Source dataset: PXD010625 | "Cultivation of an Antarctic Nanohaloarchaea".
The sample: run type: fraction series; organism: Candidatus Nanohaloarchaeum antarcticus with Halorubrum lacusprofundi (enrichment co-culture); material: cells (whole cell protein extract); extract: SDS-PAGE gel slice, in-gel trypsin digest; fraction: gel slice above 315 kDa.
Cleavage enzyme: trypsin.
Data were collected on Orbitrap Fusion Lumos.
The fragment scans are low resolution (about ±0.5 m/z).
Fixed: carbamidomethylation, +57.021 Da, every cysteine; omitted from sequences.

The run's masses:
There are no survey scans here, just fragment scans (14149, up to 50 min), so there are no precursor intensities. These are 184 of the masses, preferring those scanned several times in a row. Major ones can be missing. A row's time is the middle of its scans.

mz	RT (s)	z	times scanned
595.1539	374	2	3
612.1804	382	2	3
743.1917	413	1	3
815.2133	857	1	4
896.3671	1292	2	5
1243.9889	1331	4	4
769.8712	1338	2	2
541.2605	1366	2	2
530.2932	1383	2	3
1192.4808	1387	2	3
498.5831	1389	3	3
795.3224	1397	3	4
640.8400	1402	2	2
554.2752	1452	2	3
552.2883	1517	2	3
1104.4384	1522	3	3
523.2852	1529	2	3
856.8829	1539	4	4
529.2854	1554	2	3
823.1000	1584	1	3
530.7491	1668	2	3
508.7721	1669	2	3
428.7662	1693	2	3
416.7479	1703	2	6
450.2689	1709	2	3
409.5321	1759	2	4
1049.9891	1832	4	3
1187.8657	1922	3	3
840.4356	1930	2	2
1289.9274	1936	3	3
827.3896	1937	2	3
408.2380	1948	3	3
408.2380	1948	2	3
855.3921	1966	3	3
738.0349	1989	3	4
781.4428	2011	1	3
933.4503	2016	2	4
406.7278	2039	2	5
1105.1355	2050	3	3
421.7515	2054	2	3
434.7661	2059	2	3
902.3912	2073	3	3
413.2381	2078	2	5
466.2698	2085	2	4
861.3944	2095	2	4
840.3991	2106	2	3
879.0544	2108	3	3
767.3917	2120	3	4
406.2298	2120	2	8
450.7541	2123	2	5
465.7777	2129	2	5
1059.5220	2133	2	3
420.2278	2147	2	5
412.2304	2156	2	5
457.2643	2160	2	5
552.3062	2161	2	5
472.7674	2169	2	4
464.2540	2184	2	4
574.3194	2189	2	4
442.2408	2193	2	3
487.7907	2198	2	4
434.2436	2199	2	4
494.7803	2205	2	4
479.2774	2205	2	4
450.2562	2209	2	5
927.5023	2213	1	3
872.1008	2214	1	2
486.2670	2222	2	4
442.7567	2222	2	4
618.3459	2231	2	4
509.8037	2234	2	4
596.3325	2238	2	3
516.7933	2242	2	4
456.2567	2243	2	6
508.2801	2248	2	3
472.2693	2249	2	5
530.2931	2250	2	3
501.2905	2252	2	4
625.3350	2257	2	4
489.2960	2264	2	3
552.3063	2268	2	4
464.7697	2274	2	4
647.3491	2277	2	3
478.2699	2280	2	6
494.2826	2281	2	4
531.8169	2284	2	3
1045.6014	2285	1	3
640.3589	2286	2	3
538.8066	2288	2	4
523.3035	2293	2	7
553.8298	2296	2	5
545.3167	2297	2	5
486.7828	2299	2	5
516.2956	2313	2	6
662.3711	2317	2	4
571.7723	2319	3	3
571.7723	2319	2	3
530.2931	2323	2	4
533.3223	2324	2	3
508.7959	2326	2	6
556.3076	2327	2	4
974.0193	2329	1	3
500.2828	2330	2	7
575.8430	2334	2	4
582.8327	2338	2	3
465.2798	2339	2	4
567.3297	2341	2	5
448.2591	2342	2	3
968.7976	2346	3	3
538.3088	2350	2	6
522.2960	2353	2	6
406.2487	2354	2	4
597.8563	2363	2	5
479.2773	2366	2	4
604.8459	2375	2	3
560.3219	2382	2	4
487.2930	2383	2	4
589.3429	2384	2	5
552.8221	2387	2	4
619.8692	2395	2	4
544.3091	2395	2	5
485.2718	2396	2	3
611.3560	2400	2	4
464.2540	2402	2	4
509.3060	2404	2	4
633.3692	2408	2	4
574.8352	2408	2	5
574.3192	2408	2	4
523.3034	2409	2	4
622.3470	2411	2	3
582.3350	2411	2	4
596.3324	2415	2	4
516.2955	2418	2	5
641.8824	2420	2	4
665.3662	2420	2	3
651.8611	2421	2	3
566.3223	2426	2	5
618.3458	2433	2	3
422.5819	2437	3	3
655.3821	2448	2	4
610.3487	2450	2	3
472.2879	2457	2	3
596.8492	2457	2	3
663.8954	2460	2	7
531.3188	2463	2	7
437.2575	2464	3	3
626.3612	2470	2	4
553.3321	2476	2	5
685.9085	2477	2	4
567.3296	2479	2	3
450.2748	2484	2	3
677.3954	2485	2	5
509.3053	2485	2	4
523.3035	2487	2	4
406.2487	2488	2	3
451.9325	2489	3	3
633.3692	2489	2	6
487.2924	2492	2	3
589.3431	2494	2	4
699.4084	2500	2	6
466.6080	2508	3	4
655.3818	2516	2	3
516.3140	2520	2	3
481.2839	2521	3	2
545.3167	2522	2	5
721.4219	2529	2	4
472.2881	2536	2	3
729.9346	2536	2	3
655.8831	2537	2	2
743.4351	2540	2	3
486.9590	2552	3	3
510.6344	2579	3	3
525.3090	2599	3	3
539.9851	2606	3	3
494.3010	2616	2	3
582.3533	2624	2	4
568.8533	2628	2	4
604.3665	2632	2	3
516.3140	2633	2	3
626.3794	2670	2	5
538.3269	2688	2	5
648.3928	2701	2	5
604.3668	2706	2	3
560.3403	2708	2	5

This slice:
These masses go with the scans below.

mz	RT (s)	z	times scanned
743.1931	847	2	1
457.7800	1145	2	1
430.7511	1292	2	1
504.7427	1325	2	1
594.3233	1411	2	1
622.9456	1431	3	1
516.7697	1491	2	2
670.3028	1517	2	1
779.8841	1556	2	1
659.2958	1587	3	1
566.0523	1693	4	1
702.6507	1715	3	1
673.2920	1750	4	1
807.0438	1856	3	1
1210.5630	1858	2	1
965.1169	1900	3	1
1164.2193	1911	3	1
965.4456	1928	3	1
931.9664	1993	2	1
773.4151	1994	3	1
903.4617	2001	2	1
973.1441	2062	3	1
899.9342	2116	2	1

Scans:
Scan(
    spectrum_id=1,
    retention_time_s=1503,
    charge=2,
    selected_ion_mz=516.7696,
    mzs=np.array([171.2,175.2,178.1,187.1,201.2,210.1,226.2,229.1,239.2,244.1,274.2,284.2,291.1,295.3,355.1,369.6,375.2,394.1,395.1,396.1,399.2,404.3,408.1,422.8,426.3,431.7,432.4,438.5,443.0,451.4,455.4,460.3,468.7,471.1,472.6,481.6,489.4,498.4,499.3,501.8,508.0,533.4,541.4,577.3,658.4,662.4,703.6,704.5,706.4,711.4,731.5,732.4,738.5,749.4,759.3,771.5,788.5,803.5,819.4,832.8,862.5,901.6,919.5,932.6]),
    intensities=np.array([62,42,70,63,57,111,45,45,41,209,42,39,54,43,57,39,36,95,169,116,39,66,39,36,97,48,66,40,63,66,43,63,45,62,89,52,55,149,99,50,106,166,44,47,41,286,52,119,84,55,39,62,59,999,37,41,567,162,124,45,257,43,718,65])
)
Peak identities: 171.2 b2 | 175.2 y1 | 284.2 b3 | 375.2 y6^2 | 404.3 y3 | 508.0 precursor-H2O^2 | 533.4 y4 | 662.4 y5 | 731.5 y6-H2O | 732.4 y6-NH3 | 749.4 y6 | 862.5 y7 | 901.6 y8-H2O | 919.5 y8
Candidate sequences:
  LGLSEETQR (0.99)

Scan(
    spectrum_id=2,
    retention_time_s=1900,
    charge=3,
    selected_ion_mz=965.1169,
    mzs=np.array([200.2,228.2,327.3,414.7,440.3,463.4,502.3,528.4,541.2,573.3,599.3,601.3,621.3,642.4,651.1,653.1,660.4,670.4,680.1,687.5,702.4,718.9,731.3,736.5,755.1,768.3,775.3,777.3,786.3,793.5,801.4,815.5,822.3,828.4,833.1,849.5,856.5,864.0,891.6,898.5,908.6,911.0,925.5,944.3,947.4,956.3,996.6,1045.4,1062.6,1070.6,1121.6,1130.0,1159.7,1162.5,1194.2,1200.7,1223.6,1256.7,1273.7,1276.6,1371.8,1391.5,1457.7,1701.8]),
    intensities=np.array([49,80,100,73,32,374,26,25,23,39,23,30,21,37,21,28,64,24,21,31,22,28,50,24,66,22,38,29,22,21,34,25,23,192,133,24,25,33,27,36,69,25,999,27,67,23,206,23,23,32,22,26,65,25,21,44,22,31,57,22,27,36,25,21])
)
Peak identities: 200.2 a2 | 228.2 b2 | 327.3 b3 | 440.3 b4 | 463.4 y10^2 | 502.3 y5 | 573.3 y6 | 660.4 y7 | 731.3 y8 | 828.4 y9 or b8 | 898.5 b9-NH3 | 925.5 y10 | 996.6 y11 | 1062.6 b10 | 1159.7 y12 | 1273.7 y13
Candidate sequences:
  NIVLSDGESFNGDGNTNYAPPASAAANAR (0.99)

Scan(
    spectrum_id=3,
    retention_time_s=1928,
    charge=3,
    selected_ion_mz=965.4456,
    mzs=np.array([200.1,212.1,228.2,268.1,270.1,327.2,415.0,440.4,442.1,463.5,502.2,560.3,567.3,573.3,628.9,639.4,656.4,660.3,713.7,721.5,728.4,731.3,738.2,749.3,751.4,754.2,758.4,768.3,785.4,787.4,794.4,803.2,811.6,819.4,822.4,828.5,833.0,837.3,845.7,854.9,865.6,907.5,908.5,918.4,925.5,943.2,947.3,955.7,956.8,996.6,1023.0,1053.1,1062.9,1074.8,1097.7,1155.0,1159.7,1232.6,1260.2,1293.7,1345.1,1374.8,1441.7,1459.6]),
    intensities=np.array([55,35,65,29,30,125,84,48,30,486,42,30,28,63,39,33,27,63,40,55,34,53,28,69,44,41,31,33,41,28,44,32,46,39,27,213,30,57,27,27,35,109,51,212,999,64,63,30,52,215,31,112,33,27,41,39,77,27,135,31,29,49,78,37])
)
Against scan 2, this peptide measures about 0.99 Da heavier. Recurring here: that scan's y5, y6, y7, y8, y10, y10^2, y11 and y12.
Peak identities: 200.1 a2 | 327.2 b3 | 415.0 y9^2 or b8^2 | 440.4 b4 | 463.5 y10^2 | 502.2 y5 | 573.3 y6 | 660.3 y7 | 731.3 y8 | 828.5 y9 or b8 | 907.5 y10-H2O | 925.5 y10 | 996.6 y11 | 1159.7 y12 | 1232.6 b25^2 | 1374.8 y14
Candidate sequences:
  NIVLSDGESFN(deam)GDGNTNYAPPASAAANAR (0.70)
  NIVLSDGESFNGDGN(deam)TNYAPPASAAANAR (0.15)
  NIVLSDGESFNGDGNTN(deam)YAPPASAAANAR (0.05)

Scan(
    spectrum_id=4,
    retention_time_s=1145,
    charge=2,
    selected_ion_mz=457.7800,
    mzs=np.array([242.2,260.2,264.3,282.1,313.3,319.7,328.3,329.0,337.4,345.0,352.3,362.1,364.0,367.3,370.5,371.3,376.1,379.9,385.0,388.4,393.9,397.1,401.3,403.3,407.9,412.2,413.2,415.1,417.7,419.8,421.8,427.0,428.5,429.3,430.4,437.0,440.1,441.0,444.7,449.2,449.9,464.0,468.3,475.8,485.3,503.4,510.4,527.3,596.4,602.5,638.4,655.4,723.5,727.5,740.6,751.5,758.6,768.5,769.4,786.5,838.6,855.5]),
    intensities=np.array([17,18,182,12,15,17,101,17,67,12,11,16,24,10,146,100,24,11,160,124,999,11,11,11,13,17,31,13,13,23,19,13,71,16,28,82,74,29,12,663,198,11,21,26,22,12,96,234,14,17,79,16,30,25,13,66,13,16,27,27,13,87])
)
Peak identities: 264.3 b4^2 | 328.3 b5^2 | 385.0 b6^2 | 388.4 y3 | 449.2 precursor-H2O^2 | 485.3 y4-H2O | 510.4 b4-NH3 | 527.3 b4 | 638.4 b5-NH3 | 751.5 b6-NH3
Candidate sequences:
  RRVDQLK (0.85)

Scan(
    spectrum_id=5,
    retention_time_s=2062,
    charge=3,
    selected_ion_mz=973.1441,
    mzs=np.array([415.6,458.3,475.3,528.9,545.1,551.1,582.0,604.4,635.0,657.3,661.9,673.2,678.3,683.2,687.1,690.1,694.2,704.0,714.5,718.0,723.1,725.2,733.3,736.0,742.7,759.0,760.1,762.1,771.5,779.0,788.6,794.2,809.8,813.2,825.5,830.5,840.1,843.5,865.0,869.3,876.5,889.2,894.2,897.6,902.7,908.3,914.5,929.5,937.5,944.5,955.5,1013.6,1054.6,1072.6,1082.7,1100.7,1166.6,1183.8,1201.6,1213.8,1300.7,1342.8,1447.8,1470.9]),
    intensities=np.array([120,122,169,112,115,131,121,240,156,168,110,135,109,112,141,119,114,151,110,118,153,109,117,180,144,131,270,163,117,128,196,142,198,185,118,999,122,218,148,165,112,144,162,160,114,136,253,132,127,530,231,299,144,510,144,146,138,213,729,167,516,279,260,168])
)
Peak identities: 475.3 y4 | 551.1 b11^2 | 604.4 y5 | 714.5 b7 | 733.3 y6 | 736.0 b14^2 | 788.6 y13^2 | 809.8 b15^2 | 825.5 b8-H2O | 830.5 y7 | 843.5 b8 | 914.5 b9 | 944.5 y8 | 1013.6 b10 | 1054.6 y9-H2O | 1072.6 y9 | 1100.7 b11 | 1166.6 y21^2 | 1201.6 y10 | 1300.7 y11 | 1342.8 b13 | 1447.8 y12 | 1470.9 b14
Candidate sequences:
  TKIDQAGEAVSLEQFVEQNPEESNVR (0.99)

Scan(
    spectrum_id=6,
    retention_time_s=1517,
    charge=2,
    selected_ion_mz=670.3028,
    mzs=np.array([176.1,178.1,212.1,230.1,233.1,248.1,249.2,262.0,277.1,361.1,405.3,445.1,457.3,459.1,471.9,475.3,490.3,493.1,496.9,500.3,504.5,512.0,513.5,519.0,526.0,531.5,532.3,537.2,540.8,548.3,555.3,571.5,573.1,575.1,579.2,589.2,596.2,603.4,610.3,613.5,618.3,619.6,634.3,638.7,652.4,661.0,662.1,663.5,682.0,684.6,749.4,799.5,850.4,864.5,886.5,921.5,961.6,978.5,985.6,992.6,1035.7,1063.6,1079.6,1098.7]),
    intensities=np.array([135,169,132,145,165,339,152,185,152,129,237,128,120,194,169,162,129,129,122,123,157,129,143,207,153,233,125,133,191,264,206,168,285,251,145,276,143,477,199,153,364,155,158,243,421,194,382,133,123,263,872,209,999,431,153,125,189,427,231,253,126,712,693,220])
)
Peak identities: 233.1 a2 | 405.3 y3 | 490.3 b4 | 504.5 y4 | 618.3 y5 | 749.4 y6 | 850.4 y7 | 978.5 y8 | 1079.6 y9
Candidate sequences:
  EMTQTMNVTER (0.99)

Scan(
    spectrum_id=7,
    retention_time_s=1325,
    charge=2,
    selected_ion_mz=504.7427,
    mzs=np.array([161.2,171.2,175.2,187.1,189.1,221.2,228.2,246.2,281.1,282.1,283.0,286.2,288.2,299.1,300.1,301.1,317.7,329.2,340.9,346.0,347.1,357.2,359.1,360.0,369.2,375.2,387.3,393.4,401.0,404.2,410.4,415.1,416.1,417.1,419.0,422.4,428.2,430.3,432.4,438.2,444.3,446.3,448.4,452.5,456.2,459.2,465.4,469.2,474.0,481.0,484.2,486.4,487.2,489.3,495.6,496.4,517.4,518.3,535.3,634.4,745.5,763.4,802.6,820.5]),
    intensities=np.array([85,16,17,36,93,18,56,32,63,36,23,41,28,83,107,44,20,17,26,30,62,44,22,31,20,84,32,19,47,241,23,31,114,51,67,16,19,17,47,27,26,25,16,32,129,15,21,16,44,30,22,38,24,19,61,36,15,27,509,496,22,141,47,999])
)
Peak identities: 161.2 a2 | 175.2 y1 | 189.1 b2 | 357.2 b4-H2O | 375.2 b4 | 387.3 y4-NH3 | 404.2 y4 | 446.3 a5 | 456.2 b5-H2O | 518.3 y5-NH3 | 535.3 y5 | 634.4 y6 | 763.4 y7 | 820.5 y8
Candidate sequences:
  STGEVMGTAR (0.99)

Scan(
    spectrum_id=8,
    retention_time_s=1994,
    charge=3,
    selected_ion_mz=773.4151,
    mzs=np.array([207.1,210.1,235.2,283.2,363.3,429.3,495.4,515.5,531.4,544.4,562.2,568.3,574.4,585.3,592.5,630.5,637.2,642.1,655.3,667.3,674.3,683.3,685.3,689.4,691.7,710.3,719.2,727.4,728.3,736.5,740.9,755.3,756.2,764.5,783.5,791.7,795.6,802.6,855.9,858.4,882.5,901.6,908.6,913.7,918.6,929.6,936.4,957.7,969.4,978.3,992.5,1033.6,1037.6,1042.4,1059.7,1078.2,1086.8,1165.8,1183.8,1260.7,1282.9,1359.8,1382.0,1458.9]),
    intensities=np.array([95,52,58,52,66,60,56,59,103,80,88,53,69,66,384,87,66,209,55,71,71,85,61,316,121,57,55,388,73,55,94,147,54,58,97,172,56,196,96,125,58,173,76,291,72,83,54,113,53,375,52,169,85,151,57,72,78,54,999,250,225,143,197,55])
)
Peak identities: 207.1 a2 | 235.2 b2 | 363.3 b3 | 515.5 y10^2 | 592.5 y12^2 | 642.1 y13^2 | 689.4 y7 | 691.7 y14^2 | 736.5 b6 | 740.9 y15^2 | 791.7 y16^2 | 802.6 y8 | 855.9 y17^2 | 901.6 y9 | 913.7 y18^2 | 918.6 b8-H2O | 936.4 b8 | 978.3 y19^2 | 1042.4 y20^2 | 1086.8 y11 | 1165.8 y12-H2O | 1183.8 y12 | 1260.7 a12 | 1282.9 y13 | 1382.0 y14
Candidate sequences:
  YAQEDETVVVPGKVLGSGVLEK selected as M+1 (0.99)

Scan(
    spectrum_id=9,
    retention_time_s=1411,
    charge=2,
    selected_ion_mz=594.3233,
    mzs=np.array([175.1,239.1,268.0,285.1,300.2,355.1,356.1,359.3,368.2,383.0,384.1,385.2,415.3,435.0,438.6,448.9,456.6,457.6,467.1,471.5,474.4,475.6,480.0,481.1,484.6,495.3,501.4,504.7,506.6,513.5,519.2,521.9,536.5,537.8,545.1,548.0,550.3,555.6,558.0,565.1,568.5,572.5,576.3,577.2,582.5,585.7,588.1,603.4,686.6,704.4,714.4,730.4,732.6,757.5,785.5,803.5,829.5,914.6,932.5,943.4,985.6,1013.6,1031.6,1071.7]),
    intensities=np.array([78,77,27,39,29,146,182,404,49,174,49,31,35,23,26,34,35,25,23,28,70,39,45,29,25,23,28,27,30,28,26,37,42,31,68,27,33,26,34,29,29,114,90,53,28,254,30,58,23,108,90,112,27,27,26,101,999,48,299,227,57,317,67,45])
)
Peak identities: 175.1 y1 | 239.1 b2-NH3 | 359.3 y3 | 368.2 b3-NH3 | 474.4 y4 | 585.7 precursor-H2O^2 | 603.4 y5 | 704.4 y6 | 714.4 b6 | 785.5 y7-H2O | 803.5 y7 | 829.5 b7 | 932.5 y8 | 985.6 a9 | 1013.6 b9
Candidate sequences:
  VREVTEDIAR (0.99)

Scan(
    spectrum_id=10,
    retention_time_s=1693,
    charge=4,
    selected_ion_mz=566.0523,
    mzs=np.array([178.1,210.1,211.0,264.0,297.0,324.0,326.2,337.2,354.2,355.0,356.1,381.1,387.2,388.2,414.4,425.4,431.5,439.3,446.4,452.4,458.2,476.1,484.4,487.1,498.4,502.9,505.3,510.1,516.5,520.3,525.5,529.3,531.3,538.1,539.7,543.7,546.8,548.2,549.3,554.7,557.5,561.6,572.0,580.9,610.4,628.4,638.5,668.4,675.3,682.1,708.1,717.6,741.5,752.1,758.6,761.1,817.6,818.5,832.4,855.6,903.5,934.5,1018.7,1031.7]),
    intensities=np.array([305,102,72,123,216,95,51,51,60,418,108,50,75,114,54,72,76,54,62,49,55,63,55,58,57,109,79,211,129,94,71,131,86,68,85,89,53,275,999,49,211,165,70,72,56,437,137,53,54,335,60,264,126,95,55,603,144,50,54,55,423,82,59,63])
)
Peak identities: 446.4 y4 | 452.4 y9^2 | 458.2 b4 | 516.5 y10^2 | 529.3 b5 | 561.6 precursor-H2O^4 | 580.9 y11^2 | 610.4 b6-H2O | 628.4 b6 | 638.5 y12^2 | 682.1 y13^2 | 717.6 y14^2 | 741.5 b7 | 752.1 y15-H2O^2 | 761.1 y15^2 | 817.6 y16^2 | 903.5 y9 | 1031.7 y10
Candidate sequences:
  SKLEAVLSASDEKPSSSVVEAK (0.99)

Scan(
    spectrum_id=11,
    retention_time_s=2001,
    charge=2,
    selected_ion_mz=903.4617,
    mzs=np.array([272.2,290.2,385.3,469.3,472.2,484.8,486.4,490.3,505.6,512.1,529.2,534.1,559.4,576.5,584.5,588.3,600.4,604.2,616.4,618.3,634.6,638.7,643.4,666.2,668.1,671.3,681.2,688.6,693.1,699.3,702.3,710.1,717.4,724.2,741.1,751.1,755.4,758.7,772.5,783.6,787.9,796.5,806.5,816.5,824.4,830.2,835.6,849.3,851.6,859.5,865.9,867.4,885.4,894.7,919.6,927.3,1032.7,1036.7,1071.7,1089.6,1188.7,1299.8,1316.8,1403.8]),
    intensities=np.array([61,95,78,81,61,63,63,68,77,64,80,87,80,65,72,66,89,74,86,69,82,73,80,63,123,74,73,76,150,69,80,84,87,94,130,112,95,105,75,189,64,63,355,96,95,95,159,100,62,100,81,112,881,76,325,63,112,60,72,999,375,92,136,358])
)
Peak identities: 272.2 b3-H2O | 290.2 b3 | 385.3 b4-H2O | 472.2 b5-H2O | 490.3 b5 | 505.6 y5 | 600.4 b6-H2O | 616.4 y6-H2O | 618.3 b6 | 634.6 y6 | 699.3 b7-H2O | 717.4 b7 | 806.5 y8 | 859.5 a9 | 894.7 precursor-H2O^2 | 919.6 y9 | 1032.7 y10 | 1071.7 y11-H2O | 1089.6 y11 | 1188.7 y12 | 1299.8 y13-NH3 | 1316.8 y13 | 1403.8 y14
Candidate sequences:
  SDSISQVGLLGDESGTIK (0.99)

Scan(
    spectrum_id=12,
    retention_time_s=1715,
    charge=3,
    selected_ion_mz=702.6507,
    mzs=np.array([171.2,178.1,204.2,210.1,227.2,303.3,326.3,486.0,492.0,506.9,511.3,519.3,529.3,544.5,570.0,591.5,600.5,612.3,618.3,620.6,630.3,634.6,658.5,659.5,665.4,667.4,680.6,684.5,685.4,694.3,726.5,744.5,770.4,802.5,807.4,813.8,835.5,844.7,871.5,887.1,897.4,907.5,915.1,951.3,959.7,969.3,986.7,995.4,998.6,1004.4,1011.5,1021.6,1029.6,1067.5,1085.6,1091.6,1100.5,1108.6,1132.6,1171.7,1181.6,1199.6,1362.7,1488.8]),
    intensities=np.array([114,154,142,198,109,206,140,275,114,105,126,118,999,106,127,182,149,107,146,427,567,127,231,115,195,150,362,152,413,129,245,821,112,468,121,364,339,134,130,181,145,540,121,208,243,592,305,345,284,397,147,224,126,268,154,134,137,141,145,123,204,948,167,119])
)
Peak identities: 171.2 b2 | 204.2 y2 | 303.3 y3 | 511.3 y9^2 | 529.3 y5 | 591.5 b10-H2O^2 | 600.5 b10^2 | 612.3 y6-H2O | 618.3 b5 | 630.3 y6 | 726.5 y7-H2O | 744.5 y7 | 807.4 a7 | 813.8 y14^2 | 835.5 b7 | 887.1 y15^2 | 907.5 y8 | 959.7 y16-H2O^2 | 998.6 b8 | 1004.4 y17^2 | 1021.6 y9 | 1067.5 b9-H2O | 1085.6 b9 | 1091.6 y10-NH3 | 1108.6 y10 | 1199.6 b10 | 1362.7 b11 | 1488.8 y13
Candidate sequences:
  VAYFHGCYSNYNTPEVGK (0.99)

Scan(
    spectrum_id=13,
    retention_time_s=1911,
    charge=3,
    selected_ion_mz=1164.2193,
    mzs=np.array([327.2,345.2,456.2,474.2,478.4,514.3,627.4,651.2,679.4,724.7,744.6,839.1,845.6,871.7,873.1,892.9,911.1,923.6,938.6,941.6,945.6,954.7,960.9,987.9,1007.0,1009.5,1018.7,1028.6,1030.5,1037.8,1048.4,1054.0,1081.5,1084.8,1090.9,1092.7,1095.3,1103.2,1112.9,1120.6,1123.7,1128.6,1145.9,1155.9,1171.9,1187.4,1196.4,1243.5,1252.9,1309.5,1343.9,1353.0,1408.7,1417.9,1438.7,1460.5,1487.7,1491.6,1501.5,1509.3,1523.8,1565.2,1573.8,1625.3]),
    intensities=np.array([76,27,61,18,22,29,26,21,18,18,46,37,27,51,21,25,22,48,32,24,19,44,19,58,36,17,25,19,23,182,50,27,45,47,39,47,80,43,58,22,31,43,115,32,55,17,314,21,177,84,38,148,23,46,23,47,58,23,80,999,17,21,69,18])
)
Peak identities: 873.1 y17^2 | 923.6 y18^2 | 1037.8 y20^2 | 1095.3 y21^2 | 1145.9 y22^2 | 1196.4 y23^2 | 1252.9 y24^2 | 1309.5 y25^2 | 1353.0 y26^2 | 1417.9 b13 | 1509.3 y29^2
Candidate sequences:
  (ac)-SNTEPSESLITTDVETGSNEQTATPDRTAVAAR (0.99)

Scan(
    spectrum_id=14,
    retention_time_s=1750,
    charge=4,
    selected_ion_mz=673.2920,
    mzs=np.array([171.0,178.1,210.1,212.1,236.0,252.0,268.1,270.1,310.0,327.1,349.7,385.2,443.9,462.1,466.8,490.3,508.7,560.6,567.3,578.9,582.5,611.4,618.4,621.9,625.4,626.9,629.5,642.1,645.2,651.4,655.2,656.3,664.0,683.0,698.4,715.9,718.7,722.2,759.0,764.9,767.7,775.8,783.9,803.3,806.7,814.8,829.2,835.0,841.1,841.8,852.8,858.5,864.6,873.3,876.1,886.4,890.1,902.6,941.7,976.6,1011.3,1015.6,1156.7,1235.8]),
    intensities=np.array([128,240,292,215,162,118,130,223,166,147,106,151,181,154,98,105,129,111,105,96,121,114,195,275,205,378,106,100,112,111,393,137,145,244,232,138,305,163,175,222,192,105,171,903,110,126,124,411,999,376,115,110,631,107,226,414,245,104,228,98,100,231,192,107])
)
Peak identities: 171.0 b2 | 443.9 y8^2 | 490.3 y4 | 618.4 y11^2 | 655.2 b13-H2O^2 | 664.0 b13^2 | 683.0 y12^2 | 698.4 y6 | 718.7 y13^2 | 764.9 y21^3 | 803.3 y22^3 | 841.1 y23^3 | 864.6 y24^3 | 876.1 y16^2 | 886.4 y8 | 941.7 y17^2 | 1015.6 y9 | 1156.7 b11 | 1235.8 y11
Candidate sequences:
  VAIDESGHMTDVAEGYEGMHADEAR (0.99)

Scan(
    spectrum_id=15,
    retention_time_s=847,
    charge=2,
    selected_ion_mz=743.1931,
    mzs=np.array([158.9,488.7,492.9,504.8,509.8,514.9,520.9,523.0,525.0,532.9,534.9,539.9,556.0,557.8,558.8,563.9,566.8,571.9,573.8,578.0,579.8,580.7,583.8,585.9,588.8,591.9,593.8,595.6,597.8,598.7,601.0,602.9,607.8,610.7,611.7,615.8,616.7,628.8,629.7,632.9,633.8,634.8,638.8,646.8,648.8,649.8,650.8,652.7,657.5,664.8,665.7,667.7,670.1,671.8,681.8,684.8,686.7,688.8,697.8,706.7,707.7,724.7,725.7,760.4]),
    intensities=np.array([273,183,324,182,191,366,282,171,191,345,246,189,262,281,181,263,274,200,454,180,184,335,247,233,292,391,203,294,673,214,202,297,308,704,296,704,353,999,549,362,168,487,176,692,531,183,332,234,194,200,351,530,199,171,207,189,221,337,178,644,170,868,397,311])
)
Peak identities: none
Candidate sequences: no peptide assigned

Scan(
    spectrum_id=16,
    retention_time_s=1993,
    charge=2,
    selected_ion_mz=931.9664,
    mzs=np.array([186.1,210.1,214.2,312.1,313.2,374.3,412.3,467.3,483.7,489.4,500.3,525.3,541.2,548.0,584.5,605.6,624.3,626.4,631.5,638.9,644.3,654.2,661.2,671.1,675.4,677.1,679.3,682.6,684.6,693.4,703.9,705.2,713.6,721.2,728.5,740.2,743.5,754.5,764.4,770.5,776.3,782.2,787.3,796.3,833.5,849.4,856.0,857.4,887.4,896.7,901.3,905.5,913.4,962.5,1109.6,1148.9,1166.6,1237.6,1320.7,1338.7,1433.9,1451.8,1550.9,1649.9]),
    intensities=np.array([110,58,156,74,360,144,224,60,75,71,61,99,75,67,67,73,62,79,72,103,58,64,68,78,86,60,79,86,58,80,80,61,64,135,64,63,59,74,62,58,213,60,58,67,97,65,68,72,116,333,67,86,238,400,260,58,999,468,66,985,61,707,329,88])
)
Peak identities: 186.1 a2 | 214.2 b2 | 313.2 b3 | 374.3 y4 | 412.3 b4 | 489.4 y5 | 525.3 b5 | 626.4 b6 | 675.4 y7 | 754.5 b8 | 776.3 y8 or y16^2 | 887.4 y9-H2O | 905.5 y9 | 962.5 y10 | 1109.6 y11 | 1166.6 y12 | 1237.6 y13 | 1320.7 y14-H2O | 1338.7 y14 | 1433.9 y15-H2O | 1451.8 y15 | 1550.9 y16 | 1649.9 y17
Candidate sequences:
  NVVVITAGFGETGEDGAAR (0.99)

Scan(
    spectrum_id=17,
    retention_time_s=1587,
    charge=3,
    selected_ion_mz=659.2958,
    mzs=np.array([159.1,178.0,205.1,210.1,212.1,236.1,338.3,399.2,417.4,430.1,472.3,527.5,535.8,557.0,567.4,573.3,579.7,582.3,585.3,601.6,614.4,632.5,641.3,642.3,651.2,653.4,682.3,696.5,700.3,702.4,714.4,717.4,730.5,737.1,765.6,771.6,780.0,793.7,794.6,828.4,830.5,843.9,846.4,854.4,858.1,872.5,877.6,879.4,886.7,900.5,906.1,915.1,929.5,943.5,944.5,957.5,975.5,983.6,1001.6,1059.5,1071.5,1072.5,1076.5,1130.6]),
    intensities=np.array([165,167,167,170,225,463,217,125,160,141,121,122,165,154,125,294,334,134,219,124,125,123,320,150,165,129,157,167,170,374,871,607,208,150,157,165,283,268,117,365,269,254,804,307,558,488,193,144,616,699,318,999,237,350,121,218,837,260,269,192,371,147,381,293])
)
Peak identities: 159.1 W immonium | 205.1 y2 | 472.3 b4 | 557.0 b9-H2O^2 | 567.4 b5-H2O | 585.3 b5 | 653.4 precursor-H2O^3 | 696.5 y12^2 or b6-H2O | 700.3 y7-NH3 | 714.4 b6 | 717.4 y7 | 737.1 b12^2 | 846.4 y8 | 858.1 b14^2 | 872.5 a7 | 877.6 b15-H2O^2 | 886.7 b15^2 | 900.5 b7 | 906.1 b16-H2O^2 | 915.1 b16^2 | 957.5 y9-H2O | 975.5 y9 | 983.6 b8-H2O | 1001.6 b8 | 1059.5 y10-NH3 | 1076.5 y10 | 1130.6 b9
Candidate sequences:
  EARDLEWTEEGRNQGGE (0.99)

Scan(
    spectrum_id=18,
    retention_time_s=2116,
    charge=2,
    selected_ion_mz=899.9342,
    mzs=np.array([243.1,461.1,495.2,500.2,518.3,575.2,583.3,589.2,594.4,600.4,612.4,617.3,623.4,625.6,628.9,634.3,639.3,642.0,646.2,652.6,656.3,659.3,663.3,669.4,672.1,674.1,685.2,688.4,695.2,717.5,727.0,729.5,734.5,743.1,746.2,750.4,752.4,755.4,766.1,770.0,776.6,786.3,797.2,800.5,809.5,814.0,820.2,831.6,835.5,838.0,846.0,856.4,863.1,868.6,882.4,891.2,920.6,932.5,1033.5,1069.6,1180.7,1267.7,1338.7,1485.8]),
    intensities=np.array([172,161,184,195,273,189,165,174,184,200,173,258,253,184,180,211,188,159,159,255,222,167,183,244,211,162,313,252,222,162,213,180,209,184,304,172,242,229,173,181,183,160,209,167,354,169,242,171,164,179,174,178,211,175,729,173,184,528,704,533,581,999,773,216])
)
Peak identities: 243.1 b2 | 518.3 y6 | 600.4 y7-NH3 | 617.3 y7 | 634.3 y13^2 | 729.5 y8-NH3 | 835.5 y17^2 | 891.2 precursor-H2O^2 | 932.5 y10 | 1033.5 y11 | 1180.7 y12 | 1267.7 y13 | 1338.7 y14 | 1485.8 y15
Candidate sequences:
  ELAFASFTGEEVGGTGAR (0.99)

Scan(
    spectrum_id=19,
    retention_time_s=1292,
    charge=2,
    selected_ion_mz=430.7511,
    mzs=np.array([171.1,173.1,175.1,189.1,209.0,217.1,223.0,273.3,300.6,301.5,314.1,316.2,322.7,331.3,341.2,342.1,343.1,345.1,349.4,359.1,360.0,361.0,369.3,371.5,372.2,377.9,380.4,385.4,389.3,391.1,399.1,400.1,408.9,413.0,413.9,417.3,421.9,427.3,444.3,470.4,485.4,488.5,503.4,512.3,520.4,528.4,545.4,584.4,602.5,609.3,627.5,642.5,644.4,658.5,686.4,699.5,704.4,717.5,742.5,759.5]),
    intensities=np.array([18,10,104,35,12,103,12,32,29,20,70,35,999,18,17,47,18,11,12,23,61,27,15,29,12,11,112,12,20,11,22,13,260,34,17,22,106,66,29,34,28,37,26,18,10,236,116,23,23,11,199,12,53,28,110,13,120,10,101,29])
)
Peak identities: 175.1 y1 | 189.1 a2 | 217.1 b2 | 273.3 y4^2 | 316.2 b3 | 322.7 y5^2 | 380.4 y6^2 | 399.1 b4-H2O | 417.3 b4 | 421.9 precursor-H2O^2 | 427.3 y3-NH3 | 444.3 y3 | 528.4 y4-NH3 | 545.4 y4 | 627.5 y5-NH3 | 644.4 y5 | 658.5 a6 | 686.4 b6 | 742.5 y6-NH3 | 759.5 y6
Candidate sequences:
  TDVTLRR (0.90)

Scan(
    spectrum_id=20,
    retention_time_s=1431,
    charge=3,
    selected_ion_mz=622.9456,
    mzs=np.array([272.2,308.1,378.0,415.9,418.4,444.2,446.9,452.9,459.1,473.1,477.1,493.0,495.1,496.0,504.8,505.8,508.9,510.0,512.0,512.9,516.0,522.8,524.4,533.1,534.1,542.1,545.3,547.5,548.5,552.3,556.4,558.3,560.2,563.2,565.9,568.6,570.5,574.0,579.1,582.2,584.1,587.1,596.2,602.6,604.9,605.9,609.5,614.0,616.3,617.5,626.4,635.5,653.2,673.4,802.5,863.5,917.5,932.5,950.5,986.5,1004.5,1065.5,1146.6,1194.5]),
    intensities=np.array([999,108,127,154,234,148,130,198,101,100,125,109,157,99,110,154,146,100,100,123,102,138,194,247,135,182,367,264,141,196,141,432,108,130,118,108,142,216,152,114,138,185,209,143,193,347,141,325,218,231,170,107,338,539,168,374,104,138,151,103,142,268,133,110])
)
Peak identities: 272.2 y2 | 444.2 y4 | 524.4 b11-H2O^2 | 545.3 y5 | 616.3 y6 | 626.4 b13^2 | 653.2 b7 | 673.4 y7 | 802.5 y8 | 863.5 b9 | 917.5 y9 | 950.5 b10 | 1004.5 y10 | 1065.5 b11 | 1194.5 b12
Candidate sequences:
  TGNGAHDPLSDEGATGDPR (0.99)

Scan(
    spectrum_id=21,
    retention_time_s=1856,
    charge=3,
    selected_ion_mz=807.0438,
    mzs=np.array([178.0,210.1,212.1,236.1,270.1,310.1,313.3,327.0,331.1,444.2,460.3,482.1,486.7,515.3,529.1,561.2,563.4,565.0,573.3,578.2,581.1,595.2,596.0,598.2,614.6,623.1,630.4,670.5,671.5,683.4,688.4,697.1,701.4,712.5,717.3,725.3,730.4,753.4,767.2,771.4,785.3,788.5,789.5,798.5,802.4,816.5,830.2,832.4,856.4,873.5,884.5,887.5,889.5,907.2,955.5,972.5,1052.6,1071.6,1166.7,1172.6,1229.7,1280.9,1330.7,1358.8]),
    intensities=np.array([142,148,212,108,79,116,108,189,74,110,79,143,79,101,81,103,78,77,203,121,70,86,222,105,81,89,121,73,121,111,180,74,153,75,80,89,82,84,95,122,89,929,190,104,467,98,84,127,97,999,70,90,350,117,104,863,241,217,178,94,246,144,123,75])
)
Peak identities: 313.3 b3-H2O | 331.1 b3 | 444.2 b4 | 486.7 y9^2 | 515.3 b5 | 573.3 y5 | 596.0 b11^2 | 630.4 b6 | 670.5 y6-H2O | 683.4 b7-H2O | 688.4 y6 | 701.4 b7 | 785.3 y7-NH3 or y15-H2O^2 | 802.4 y7 | 832.4 b8 | 856.4 y8-NH3 | 873.5 y8 | 955.5 y9-NH3 | 972.5 y9 | 1071.6 y10 | 1172.6 y11 | 1229.7 y12 | 1358.8 y13
Candidate sequences:
  TTQIADAMNDEGTVVANDNNLGR (0.99)

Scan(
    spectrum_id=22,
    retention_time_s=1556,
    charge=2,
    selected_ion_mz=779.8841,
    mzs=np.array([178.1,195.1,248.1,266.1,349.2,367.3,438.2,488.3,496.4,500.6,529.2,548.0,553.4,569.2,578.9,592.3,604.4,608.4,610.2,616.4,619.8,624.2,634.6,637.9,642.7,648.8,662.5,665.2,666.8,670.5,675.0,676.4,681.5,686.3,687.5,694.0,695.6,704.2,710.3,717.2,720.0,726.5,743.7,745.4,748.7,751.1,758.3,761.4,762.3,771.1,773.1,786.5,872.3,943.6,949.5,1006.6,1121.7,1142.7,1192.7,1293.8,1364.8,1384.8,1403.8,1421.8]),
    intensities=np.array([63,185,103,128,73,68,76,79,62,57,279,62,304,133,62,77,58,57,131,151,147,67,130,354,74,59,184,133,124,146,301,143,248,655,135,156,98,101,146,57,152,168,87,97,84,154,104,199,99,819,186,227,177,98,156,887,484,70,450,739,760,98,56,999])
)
Peak identities: 178.1 b2-NH3 | 195.1 b2 | 248.1 b3-H2O | 266.1 b3 | 349.2 b4-H2O | 367.3 b4 | 438.2 b5 | 488.3 y4 | 553.4 b6 | 592.3 b7-H2O | 610.2 b7 | 616.4 y6 | 670.5 y7-NH3 | 687.5 y7 | 745.4 a8 | 771.1 precursor-H2O^2 | 786.5 y8 | 872.3 b9 | 943.6 b10 | 949.5 y9 | 1006.6 y10 | 1121.7 y11 | 1142.7 b13 | 1192.7 y12 | 1293.8 y13 | 1364.8 y14 | 1384.8 b15 | 1403.8 y15-H2O | 1421.8 y15
Candidate sequences:
  HGATADGYVAGAAIER (0.99)

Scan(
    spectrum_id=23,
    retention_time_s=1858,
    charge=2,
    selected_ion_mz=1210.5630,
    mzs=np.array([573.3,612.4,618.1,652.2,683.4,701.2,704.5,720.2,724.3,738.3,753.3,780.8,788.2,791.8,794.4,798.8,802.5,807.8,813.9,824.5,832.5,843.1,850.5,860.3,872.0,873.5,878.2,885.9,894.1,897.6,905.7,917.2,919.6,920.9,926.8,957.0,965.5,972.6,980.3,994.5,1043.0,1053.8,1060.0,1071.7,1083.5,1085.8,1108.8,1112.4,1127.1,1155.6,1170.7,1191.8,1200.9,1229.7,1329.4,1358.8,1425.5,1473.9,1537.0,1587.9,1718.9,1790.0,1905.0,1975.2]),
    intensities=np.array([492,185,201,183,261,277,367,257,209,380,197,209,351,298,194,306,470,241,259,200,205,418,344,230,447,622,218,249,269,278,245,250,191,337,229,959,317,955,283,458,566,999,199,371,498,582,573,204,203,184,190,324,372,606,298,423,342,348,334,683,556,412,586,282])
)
Peak identities: 573.3 y5 | 612.4 b6-H2O | 683.4 b7-H2O | 794.4 y15^2 | 802.5 y7 | 832.5 b8 | 860.3 y16^2 | 873.5 y8 | 972.6 y9 | 1071.7 y10 | 1155.6 y11-NH3 | 1200.9 precursor-H2O^2 | 1229.7 y12 | 1358.8 y13 | 1473.9 y14 | 1587.9 y15 | 1718.9 y16 | 1790.0 y17 | 1905.0 y18
Candidate sequences:
  TTQIADAMNDEGTVVANDNNLGR selected as M+1 (0.99)

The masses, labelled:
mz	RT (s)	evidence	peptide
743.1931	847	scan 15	unassigned
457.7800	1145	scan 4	RRVDQLK
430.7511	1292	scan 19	TDVTLRR
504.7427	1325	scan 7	STGEVMGTAR
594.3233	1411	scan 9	VREVTEDIAR
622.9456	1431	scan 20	TGNGAHDPLSDEGATGDPR
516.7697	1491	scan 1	LGLSEETQR
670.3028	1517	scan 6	EMTQTMNVTER
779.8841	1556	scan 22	HGATADGYVAGAAIER
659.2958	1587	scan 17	EARDLEWTEEGRNQGGE
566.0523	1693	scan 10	SKLEAVLSASDEKPSSSVVEAK
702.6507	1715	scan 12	VAYFHGCYSNYNTPEVGK
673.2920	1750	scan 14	VAIDESGHMTDVAEGYEGMHADEAR
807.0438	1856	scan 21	TTQIADAMNDEGTVVANDNNLGR
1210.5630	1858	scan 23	TTQIADAMNDEGTVVANDNNLGR selected as M+1
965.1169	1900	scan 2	NIVLSDGESFNGDGNTNYAPPASAAANAR
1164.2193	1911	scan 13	(ac)-SNTEPSESLITTDVETGSNEQTATPDRTAVAAR
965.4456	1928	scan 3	NIVLSDGESFN(deam)GDGNTNYAPPASAAANAR (uncertain)
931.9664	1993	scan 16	NVVVITAGFGETGEDGAAR
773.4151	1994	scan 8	YAQEDETVVVPGKVLGSGVLEK selected as M+1
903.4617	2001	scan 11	SDSISQVGLLGDESGTIK
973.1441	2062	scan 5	TKIDQAGEAVSLEQFVEQNPEESNVR
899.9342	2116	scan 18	ELAFASFTGEEVGGTGAR